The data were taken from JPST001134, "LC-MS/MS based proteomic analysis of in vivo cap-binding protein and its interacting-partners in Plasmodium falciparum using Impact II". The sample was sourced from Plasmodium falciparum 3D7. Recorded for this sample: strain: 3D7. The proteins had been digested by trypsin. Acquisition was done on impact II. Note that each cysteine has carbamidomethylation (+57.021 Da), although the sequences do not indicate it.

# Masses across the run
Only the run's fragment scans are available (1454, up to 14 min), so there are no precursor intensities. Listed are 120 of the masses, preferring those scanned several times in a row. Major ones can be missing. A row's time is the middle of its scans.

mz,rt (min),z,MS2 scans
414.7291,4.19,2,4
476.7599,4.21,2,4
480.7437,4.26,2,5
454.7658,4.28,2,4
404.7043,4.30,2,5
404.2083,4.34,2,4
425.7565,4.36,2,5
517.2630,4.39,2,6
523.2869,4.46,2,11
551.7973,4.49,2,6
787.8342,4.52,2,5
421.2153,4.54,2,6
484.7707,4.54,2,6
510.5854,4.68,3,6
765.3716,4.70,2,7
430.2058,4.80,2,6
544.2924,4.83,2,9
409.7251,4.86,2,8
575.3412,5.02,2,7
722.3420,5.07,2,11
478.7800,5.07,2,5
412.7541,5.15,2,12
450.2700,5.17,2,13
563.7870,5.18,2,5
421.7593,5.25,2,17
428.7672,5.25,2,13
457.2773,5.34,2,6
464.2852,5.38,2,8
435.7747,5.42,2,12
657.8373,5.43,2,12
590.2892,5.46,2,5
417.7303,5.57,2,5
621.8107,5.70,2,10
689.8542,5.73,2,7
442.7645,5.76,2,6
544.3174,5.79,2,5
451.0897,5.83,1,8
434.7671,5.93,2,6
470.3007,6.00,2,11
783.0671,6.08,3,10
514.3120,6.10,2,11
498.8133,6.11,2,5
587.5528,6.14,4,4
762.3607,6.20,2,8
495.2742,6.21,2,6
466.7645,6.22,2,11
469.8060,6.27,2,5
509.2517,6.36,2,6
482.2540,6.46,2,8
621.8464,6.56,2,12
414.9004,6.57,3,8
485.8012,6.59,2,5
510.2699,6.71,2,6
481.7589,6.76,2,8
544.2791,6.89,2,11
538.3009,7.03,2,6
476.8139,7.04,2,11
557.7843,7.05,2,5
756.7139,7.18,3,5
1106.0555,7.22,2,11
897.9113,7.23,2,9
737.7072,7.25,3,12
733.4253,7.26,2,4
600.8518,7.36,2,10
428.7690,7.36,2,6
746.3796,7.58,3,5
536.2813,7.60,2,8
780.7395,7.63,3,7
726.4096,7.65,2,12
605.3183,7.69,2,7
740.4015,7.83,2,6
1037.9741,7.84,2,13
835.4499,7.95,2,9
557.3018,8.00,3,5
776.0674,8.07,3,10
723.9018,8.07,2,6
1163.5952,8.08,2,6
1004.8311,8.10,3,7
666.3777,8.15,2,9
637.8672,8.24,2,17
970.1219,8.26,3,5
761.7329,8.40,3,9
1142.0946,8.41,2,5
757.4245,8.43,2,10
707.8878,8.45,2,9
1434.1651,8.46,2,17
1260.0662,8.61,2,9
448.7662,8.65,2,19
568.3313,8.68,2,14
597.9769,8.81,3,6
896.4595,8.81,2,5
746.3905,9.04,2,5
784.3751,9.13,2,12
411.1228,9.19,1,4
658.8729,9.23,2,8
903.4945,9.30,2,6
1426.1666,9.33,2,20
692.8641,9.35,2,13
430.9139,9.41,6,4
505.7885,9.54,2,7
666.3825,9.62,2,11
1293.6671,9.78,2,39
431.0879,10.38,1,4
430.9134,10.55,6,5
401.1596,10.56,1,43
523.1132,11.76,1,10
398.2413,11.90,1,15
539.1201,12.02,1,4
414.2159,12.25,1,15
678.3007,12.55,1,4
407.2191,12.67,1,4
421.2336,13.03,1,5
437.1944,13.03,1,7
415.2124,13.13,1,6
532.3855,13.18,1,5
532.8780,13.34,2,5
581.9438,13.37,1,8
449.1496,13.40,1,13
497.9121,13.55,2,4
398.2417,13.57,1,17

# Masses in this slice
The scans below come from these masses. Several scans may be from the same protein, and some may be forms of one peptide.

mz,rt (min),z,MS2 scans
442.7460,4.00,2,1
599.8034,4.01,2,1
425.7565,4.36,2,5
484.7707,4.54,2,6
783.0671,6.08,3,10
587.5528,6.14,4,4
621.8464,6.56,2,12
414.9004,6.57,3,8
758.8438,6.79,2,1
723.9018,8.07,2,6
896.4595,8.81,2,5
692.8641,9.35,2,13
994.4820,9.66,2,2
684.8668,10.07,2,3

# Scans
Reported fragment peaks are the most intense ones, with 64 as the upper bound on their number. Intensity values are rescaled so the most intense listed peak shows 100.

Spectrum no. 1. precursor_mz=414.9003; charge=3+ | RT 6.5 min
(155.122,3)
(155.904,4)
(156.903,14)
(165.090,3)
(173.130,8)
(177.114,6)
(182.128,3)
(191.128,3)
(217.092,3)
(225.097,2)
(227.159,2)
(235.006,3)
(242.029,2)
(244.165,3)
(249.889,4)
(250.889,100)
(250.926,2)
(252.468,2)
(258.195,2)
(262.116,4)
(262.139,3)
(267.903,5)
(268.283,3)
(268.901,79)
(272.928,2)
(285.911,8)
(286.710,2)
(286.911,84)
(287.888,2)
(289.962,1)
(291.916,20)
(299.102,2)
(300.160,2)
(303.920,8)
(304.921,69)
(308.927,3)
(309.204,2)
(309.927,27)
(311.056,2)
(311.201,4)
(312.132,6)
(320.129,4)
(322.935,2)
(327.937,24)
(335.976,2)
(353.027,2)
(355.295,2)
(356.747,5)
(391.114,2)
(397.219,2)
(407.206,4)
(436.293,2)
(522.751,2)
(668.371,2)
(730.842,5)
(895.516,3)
Peptide call: TVFNISSHLPK
Confidence in the match: 0.90
Fragment annotation:
| m/z | ion |
|---|---|
| 173.130 | a2 |
| 244.165 | y2 |
| 668.371 | y6 |
| 895.516 | y8 |

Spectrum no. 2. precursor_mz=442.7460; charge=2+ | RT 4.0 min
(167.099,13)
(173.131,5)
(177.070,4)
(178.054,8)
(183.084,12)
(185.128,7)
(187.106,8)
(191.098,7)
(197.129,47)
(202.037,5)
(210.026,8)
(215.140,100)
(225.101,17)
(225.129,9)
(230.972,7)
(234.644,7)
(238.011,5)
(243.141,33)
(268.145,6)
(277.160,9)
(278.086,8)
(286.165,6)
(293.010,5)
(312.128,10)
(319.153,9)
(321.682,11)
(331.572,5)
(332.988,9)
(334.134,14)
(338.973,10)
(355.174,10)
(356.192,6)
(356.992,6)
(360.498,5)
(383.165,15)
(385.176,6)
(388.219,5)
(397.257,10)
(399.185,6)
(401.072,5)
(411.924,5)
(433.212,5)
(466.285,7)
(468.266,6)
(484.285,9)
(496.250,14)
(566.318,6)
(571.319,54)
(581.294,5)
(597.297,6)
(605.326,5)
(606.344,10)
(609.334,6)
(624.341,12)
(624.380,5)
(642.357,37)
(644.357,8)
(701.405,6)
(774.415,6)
Peptide call: ELASSHLK
Confidence in the match: 0.60
Fragment annotation:
| m/z | ion |
|---|---|
| 215.140 | a2 |
| 277.160 | y5-H2O(2+) |
| 286.165 | y5(2+) |
| 312.128 | int. SSH |
| 321.682 | y6(2+) |
| 383.165 | int. ASSH |
| 397.257 | y3 |
| 484.285 | y4 |
| 571.319 | y5 |
| 624.341 | y6-H2O |
| 642.357 | y6 |

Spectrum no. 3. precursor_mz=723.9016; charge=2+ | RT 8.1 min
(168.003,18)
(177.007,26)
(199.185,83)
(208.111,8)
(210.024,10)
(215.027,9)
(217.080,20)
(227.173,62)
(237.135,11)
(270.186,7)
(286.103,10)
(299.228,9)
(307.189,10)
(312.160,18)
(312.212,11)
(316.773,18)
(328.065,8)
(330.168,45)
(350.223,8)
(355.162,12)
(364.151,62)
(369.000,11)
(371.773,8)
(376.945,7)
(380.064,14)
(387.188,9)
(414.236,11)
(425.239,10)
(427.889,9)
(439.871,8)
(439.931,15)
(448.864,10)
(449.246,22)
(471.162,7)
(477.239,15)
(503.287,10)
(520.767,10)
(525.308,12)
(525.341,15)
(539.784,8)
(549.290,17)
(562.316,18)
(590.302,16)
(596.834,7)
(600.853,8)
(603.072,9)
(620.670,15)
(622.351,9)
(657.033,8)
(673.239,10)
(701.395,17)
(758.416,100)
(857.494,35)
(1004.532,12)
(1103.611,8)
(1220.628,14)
Peptide call: ILSEFVGVQDALR
Confidence in the match: 0.90
Fragment annotation:
| m/z | ion |
|---|---|
| 227.173 | b2 |
| 330.168 | int. LSE |
| 364.151 | int. SEF |
| 425.239 | b4-H2O |
| 701.395 | y6 |
| 758.416 | y7 |
| 857.494 | y8 |
| 1004.532 | y9 |
| 1220.628 | y11 |

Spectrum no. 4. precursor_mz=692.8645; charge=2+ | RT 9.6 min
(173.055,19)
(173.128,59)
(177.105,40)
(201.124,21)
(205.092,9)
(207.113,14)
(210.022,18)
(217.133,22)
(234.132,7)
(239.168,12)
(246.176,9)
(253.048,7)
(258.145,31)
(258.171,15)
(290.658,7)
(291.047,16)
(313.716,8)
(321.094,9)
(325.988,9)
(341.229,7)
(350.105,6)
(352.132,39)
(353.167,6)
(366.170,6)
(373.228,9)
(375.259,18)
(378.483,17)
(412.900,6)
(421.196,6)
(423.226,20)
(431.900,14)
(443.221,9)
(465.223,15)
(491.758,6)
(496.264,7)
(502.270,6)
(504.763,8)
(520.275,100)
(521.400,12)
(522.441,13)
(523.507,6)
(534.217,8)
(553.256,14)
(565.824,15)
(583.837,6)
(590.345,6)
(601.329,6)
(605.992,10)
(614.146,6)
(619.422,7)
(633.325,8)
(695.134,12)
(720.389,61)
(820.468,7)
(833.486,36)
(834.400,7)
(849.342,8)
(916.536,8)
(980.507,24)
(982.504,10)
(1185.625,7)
Peptide call: SLGFM(ox)ISLPFEK
Confidence in the match: 0.99
Fragment annotation:
| m/z | ion |
|---|---|
| 173.128 | a2 |
| 201.124 | b2 |
| 258.145 | b3 |
| 352.132 | int. GFM(ox) |
| 423.226 | y3 |
| 502.270 | y4-H2O |
| 520.275 | y4 |
| 720.389 | y6 |
| 833.486 | y7 |
| 980.507 | y8 |

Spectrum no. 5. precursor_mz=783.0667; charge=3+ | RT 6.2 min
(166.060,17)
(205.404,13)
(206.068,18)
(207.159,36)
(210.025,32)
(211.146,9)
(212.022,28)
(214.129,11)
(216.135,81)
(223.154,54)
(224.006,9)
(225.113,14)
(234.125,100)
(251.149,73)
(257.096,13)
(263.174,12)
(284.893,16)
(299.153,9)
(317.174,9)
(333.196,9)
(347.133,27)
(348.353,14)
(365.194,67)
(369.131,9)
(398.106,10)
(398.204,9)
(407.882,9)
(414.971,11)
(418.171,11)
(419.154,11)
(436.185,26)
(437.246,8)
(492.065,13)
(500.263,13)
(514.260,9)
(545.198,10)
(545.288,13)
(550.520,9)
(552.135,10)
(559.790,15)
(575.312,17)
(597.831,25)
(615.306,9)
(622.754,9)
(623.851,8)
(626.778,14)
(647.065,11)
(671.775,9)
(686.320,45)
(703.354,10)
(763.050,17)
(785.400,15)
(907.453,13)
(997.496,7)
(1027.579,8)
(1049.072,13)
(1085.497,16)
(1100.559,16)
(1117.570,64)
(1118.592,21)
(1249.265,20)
Peptide call: IHNYSAVETSKPLFGEHYVR
Confidence in the match: 0.90
Fragment annotation:
| m/z | ion |
|---|---|
| 223.154 | a2 |
| 251.149 | b2 |
| 365.194 | b3 |
| 436.185 | int. NYSA |
| 437.246 | y3 |
| 686.320 | b6 |
| 703.354 | y5 |
| 785.400 | b7 |
| 907.453 | y7 |
| 1085.497 | b10-NH3 |
| 1100.559 | y9-NH3 |
| 1117.570 | y9 |

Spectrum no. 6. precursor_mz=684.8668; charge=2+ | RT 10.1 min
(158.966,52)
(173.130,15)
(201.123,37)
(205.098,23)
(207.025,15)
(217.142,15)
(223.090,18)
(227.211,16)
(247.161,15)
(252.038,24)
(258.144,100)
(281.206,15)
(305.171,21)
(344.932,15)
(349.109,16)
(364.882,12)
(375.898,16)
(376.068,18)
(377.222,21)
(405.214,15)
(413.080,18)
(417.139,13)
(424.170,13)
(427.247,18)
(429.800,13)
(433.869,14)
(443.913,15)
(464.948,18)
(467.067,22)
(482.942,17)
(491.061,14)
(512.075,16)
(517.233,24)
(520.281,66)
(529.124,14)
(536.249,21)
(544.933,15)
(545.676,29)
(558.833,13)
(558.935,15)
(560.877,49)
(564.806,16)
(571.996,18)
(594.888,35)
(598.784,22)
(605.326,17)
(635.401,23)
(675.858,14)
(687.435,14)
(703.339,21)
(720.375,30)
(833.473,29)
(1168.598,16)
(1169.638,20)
Against scan 4, the neutral mass is about 16.00 Da lighter. Shared peaks include that scan's b2, b3, y4 and y7.
Peptide call: SLGFMISLPFEK
Confidence in the match: 0.90
Fragment annotation:
| m/z | ion |
|---|---|
| 173.130 | a2 |
| 201.123 | b2 |
| 258.144 | b3 |
| 405.214 | b4 |
| 520.281 | y4 |
| 536.249 | b5 |
| 675.858 | precursor-H2O(2+) |
| 833.473 | y7 |
| 1168.598 | y10 |

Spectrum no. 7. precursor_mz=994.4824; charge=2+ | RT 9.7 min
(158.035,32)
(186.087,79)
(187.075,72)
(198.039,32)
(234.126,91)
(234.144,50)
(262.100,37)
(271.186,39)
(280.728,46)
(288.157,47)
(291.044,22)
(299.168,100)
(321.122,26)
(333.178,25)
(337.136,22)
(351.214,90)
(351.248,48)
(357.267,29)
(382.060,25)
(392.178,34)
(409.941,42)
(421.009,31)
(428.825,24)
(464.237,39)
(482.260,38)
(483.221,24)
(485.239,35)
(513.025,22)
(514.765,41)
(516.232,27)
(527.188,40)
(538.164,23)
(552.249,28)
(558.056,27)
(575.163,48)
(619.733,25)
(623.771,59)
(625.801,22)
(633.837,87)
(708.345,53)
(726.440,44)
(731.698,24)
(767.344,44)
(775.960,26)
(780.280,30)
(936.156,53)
Peptide call: no reliable match

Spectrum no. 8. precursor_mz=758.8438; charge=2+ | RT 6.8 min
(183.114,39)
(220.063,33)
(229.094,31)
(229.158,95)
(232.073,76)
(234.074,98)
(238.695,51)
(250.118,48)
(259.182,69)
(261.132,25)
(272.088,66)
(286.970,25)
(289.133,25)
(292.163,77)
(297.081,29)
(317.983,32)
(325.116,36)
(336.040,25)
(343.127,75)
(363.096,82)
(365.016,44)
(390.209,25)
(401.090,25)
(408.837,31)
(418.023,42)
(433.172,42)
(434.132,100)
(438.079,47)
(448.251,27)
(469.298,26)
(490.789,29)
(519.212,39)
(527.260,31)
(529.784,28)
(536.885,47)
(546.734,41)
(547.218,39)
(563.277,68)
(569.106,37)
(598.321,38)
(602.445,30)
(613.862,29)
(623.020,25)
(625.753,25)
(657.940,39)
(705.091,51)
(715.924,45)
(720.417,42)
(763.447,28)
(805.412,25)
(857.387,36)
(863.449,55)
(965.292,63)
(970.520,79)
Peptide call: SDCAIIM(ox)FDVSSR
Confidence in the match: 0.90
Fragment annotation:
| m/z | ion |
|---|---|
| 363.096 | b3 |
| 434.132 | b4 |
| 448.251 | y4 |
| 547.218 | b5 |
| 563.277 | y5 |
| 857.387 | y7 |

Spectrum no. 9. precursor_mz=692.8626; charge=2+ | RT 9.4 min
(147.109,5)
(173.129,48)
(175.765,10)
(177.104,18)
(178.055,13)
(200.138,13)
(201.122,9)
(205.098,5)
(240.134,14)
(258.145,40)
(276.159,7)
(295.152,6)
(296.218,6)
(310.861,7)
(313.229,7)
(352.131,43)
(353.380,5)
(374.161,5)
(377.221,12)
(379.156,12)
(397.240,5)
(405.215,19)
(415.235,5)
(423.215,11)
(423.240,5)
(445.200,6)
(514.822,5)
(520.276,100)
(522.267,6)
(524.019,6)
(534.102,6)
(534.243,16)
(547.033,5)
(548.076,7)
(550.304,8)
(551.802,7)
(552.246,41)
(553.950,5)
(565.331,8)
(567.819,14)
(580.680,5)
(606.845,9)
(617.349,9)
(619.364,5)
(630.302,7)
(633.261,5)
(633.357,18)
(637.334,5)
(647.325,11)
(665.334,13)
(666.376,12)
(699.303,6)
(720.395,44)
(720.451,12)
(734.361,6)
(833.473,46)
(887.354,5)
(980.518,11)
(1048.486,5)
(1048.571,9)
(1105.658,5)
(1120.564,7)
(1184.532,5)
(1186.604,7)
The same precursor as scan 4 and at about the same time. The peaks in common include scan 4's b2, b3, y3, y4, y6, y7 and y8.
Peptide call: SLGFM(ox)ISLPFEK
Confidence in the match: 0.99
Fragment annotation:
| m/z | ion |
|---|---|
| 173.129 | a2 |
| 201.122 | b2 |
| 205.098 | int. GF |
| 240.134 | b3-H2O |
| 258.145 | b3 |
| 276.159 | y2 |
| 352.131 | int. GFM(ox) |
| 377.221 | a4 |
| 405.215 | b4 |
| 423.215 | y3 |
| 520.276 | y4 |
| 534.243 | b5-H2O |
| 552.246 | b5 |
| 633.357 | y5 |
| 637.334 | a6 |
| 647.325 | b6-H2O |
| 665.334 | b6 |
| 720.395 | y6 |
| 734.361 | b7-H2O |
| 833.473 | y7 |
| 980.518 | y8 |

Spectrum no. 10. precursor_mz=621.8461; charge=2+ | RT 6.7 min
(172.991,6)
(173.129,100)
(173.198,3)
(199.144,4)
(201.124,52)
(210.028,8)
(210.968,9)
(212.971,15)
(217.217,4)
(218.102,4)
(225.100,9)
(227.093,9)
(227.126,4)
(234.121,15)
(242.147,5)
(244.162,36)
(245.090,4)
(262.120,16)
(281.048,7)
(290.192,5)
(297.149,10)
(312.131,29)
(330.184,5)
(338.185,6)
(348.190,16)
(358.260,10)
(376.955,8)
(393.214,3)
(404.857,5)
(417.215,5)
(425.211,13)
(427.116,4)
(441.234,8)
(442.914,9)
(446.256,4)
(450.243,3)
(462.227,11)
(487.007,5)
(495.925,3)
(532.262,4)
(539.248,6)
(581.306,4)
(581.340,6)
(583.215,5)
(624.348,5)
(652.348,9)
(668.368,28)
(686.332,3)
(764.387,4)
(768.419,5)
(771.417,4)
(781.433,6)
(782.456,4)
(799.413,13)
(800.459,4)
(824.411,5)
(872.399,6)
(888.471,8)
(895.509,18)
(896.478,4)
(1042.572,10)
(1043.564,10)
The same neutral mass as scan 1, at another charge and at about the same time. Shared peaks include scan 1's y2, y6 and y8.
Peptide call: TVFNISSHLPK
Confidence in the match: 0.95
Fragment annotation:
| m/z | ion |
|---|---|
| 173.129 | a2 |
| 201.124 | b2 |
| 234.121 | int. FN-CO |
| 244.162 | y2 |
| 262.120 | int. FN |
| 312.131 | int. SSH |
| 330.184 | b3-H2O |
| 348.190 | b3 |
| 425.211 | int. ISSH |
| 462.227 | b4 |
| 581.340 | y5 |
| 668.368 | y6 |
| 895.509 | y8 |
| 1042.572 | y9 |

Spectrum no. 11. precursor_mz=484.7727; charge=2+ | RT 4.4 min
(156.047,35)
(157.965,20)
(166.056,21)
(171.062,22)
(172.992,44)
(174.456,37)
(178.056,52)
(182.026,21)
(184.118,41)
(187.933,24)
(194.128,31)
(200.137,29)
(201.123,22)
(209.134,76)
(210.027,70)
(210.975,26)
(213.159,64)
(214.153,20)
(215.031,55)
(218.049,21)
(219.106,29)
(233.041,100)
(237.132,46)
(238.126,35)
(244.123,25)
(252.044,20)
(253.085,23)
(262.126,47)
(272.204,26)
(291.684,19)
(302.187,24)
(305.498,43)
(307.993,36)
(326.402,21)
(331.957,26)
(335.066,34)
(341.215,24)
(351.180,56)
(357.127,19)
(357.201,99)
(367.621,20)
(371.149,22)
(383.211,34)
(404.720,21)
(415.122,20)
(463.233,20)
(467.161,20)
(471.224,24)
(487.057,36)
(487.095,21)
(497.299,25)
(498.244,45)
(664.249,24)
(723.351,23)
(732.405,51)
Peptide call: not identified

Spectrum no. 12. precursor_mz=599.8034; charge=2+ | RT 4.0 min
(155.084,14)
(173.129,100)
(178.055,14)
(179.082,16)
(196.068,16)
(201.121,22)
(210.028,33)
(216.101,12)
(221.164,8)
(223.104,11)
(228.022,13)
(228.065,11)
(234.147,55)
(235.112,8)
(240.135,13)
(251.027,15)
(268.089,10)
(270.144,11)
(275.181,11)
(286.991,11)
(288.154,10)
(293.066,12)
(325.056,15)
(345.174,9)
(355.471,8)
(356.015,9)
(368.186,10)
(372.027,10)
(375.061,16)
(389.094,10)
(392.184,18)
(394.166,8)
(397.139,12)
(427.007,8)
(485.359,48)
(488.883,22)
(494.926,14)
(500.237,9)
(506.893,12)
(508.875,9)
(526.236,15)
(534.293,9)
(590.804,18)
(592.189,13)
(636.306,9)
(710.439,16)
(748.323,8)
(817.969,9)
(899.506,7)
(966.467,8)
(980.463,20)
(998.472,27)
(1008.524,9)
Peptide call: SLSQEKYESK
Confidence in the match: 0.85
Fragment annotation:
| m/z | ion |
|---|---|
| 173.129 | a2 |
| 201.121 | b2 |
| 234.147 | y2 |
| 270.144 | b3-H2O |
| 288.154 | b3 |
| 345.174 | y3-H2O |
| 590.804 | precursor-H2O(2+) |
| 980.463 | y8-H2O |
| 998.472 | y8 |

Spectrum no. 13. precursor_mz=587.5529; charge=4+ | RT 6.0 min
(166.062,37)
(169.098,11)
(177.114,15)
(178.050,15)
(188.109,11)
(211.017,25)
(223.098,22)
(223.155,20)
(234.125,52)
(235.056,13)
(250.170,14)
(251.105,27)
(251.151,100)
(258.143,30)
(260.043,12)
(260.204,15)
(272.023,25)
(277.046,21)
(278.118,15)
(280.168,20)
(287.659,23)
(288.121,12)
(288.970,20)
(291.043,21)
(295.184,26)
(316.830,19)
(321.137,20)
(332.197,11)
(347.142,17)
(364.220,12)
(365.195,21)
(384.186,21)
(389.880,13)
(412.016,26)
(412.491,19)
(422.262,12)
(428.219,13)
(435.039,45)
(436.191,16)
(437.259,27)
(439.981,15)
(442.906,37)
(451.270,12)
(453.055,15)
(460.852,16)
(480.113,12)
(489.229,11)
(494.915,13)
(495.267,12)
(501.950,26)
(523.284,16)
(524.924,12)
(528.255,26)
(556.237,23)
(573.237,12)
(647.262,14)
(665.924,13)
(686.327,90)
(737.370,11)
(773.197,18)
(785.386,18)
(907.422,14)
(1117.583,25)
Same neutral mass as scan 5, in a different charge state and at about the same time. The peaks in common include that scan's b2, b3, b6 and y9.
Peptide call: IHNYSAVETSKPLFGEHYVR
Confidence in the match: 0.90
Fragment annotation:
| m/z | ion |
|---|---|
| 223.155 | a2 |
| 251.151 | b2 |
| 258.143 | int. SAV |
| 287.659 | y4(2+) |
| 365.195 | b3 |
| 528.255 | b4 |
| 686.327 | b6 |
| 1117.583 | y9 |

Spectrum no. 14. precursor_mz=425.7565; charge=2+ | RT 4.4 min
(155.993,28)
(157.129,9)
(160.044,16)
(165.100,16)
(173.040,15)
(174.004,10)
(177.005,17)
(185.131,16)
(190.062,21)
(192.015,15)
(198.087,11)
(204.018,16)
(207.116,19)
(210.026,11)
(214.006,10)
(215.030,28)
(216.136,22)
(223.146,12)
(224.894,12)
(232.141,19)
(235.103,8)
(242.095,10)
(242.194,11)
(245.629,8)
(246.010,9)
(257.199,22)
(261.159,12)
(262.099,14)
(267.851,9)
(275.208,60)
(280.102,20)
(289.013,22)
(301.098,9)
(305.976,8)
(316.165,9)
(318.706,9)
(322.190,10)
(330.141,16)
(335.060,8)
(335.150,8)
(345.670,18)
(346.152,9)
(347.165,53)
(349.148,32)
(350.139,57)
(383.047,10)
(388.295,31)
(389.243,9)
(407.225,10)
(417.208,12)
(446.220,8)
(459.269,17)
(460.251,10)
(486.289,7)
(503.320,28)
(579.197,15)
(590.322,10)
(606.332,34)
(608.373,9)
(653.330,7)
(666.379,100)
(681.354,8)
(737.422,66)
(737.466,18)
Peptide call: LAYDIKK
Confidence in the match: 0.85
Fragment annotation:
| m/z | ion |
|---|---|
| 185.131 | b2 |
| 257.199 | y2-H2O |
| 275.208 | y2 |
| 350.139 | int. AYD |
| 388.295 | y3 |
| 486.289 | y4-NH3 |
| 503.320 | y4 |
| 666.379 | y5 |
| 737.422 | y6 |

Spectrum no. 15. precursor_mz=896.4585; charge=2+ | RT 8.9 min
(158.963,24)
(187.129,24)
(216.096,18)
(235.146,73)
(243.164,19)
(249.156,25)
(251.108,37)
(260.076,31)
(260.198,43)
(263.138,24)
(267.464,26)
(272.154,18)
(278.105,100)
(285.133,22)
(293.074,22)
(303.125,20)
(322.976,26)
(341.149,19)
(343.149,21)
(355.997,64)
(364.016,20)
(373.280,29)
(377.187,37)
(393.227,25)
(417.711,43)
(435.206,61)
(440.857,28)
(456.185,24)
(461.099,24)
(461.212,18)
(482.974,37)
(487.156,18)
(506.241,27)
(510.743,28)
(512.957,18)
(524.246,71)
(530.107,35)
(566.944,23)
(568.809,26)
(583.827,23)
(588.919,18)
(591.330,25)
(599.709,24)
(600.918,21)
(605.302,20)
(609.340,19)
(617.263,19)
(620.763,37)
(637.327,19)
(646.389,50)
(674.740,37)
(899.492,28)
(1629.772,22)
Peptide call: VYNNEEFHILCLLK
Confidence in the match: 0.90
Fragment annotation:
| m/z | ion |
|---|---|
| 235.146 | a2 |
| 260.198 | y2 |
| 263.138 | b2 |
| 373.280 | y3 |
| 377.187 | b3 |
| 646.389 | y5 |

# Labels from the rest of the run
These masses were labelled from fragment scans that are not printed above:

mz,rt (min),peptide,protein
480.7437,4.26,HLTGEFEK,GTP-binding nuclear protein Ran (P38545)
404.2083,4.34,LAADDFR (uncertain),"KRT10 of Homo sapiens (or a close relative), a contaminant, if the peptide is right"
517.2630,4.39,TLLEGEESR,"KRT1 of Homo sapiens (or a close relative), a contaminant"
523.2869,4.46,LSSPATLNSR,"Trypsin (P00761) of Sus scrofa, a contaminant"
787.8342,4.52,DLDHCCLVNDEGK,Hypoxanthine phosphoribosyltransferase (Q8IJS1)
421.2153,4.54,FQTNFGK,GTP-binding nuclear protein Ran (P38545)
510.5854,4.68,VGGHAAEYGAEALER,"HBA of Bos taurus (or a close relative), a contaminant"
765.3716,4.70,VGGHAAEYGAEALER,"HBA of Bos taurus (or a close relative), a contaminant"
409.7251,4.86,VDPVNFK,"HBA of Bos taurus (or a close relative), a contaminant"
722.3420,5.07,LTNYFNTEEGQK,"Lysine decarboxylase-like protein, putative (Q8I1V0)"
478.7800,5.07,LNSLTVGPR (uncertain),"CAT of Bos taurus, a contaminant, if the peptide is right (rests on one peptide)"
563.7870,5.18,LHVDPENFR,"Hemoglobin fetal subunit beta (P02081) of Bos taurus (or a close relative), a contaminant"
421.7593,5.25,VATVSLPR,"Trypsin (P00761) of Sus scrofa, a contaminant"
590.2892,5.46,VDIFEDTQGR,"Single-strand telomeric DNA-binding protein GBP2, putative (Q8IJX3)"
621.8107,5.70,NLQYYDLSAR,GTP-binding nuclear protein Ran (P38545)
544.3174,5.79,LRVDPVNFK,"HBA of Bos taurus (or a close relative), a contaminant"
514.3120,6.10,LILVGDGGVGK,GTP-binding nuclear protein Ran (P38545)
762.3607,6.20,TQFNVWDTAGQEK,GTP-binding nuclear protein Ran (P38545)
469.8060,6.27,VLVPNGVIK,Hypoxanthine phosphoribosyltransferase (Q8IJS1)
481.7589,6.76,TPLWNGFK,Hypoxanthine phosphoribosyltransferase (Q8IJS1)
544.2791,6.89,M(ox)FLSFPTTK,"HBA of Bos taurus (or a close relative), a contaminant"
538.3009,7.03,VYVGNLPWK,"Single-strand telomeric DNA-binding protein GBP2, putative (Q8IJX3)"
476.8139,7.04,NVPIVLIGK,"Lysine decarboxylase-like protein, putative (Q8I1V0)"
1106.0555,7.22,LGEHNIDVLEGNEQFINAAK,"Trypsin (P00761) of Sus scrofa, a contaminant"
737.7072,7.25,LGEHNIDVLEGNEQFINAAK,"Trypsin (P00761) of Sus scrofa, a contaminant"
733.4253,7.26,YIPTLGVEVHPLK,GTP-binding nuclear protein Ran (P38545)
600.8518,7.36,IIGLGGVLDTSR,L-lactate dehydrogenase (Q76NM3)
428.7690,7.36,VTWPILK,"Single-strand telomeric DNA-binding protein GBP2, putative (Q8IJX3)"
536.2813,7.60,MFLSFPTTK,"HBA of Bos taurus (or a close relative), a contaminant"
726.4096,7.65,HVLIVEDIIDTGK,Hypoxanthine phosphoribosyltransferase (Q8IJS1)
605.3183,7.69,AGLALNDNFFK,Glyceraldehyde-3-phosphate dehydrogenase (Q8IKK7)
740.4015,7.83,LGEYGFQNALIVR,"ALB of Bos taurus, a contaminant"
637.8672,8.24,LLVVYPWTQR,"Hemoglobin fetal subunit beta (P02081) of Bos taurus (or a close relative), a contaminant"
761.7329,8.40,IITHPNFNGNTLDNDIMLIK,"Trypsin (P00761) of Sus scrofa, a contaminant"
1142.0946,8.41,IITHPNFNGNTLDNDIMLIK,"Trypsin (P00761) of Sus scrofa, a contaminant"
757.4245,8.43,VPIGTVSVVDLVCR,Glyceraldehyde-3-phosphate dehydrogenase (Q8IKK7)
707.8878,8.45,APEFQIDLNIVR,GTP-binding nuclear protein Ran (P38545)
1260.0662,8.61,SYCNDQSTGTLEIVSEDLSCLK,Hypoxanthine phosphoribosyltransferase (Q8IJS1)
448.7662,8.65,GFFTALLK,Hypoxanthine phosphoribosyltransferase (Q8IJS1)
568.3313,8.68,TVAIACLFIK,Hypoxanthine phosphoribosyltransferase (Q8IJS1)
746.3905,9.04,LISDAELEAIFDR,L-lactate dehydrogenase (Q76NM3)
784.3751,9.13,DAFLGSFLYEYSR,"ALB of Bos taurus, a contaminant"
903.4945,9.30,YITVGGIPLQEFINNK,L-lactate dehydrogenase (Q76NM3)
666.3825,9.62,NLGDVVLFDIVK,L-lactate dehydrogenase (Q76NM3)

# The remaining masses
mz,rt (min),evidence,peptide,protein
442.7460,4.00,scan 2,ELASSHLK (uncertain),"Glyceraldehyde-3-phosphate dehydrogenase (Q8IKK7), if the peptide is right"
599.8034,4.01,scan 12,SLSQEKYESK,"Lysine decarboxylase-like protein, putative (Q8I1V0)"
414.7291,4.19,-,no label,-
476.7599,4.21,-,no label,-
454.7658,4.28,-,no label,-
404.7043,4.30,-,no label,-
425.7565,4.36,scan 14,LAYDIKK,Hypoxanthine phosphoribosyltransferase (Q8IJS1)
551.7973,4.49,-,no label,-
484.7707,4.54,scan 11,no label,-
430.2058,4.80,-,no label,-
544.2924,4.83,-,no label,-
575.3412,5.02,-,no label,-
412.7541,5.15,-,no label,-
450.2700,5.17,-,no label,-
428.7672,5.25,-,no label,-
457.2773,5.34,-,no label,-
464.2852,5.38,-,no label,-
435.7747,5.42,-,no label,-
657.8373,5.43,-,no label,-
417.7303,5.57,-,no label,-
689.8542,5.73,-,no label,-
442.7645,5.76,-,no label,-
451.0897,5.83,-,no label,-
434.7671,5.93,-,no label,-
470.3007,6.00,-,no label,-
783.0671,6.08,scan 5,IHNYSAVETSKPLFGEHYVR,Hypoxanthine phosphoribosyltransferase (Q8IJS1)
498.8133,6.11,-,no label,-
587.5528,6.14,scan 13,IHNYSAVETSKPLFGEHYVR,Hypoxanthine phosphoribosyltransferase (Q8IJS1)
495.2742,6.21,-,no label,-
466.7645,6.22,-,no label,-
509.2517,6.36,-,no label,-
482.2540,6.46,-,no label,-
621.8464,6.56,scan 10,TVFNISSHLPK,"Lysine decarboxylase-like protein, putative (Q8I1V0)"
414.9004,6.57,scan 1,TVFNISSHLPK,"Lysine decarboxylase-like protein, putative (Q8I1V0)"
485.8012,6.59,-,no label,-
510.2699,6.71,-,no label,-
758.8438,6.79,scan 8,SDCAIIM(ox)FDVSSR,GTP-binding nuclear protein Ran (P38545)
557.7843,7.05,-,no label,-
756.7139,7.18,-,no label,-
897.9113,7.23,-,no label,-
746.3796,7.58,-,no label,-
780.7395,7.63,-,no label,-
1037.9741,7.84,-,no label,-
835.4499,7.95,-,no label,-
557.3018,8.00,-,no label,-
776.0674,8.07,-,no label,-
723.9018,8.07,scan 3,ILSEFVGVQDALR,"Lysine decarboxylase-like protein, putative (Q8I1V0)"
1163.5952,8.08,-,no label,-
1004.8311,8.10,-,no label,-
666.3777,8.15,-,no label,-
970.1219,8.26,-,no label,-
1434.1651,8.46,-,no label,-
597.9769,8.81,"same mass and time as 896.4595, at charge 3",VYNNEEFHILCLLK,Hypoxanthine phosphoribosyltransferase (Q8IJS1)
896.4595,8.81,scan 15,VYNNEEFHILCLLK,Hypoxanthine phosphoribosyltransferase (Q8IJS1)
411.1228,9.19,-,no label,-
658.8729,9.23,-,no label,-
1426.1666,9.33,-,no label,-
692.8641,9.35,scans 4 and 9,SLGFM(ox)ISLPFEK,"Lysine decarboxylase-like protein, putative (Q8I1V0)"
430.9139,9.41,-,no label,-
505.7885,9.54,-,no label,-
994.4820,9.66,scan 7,no label,-
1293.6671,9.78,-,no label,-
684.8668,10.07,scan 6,SLGFMISLPFEK,"Lysine decarboxylase-like protein, putative (Q8I1V0)"
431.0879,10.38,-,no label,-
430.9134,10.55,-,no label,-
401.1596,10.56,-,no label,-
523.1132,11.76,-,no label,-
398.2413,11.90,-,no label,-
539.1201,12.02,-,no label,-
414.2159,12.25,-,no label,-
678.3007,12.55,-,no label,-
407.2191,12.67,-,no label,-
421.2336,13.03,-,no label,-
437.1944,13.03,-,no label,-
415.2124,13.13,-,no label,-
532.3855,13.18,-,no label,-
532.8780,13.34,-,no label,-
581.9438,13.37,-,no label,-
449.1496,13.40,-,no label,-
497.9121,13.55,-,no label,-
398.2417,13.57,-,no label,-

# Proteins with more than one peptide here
- Scans 1, 3, 4, 6, 9, 10 and 12: 4 peptides of Lysine decarboxylase-like protein, putative (PF3D7_0413700, Q8I1V0). These scans cover residues 41-53, 69-78, 149-159 and 203-214 of its 338 residues.
- Scans 5, 13, 14 and 15: 3 peptides of Hypoxanthine phosphoribosyltransferase (PF3D7_1012400, Q8IJS1). These scans cover residues 57-77 and 93-112 of its 231 residues.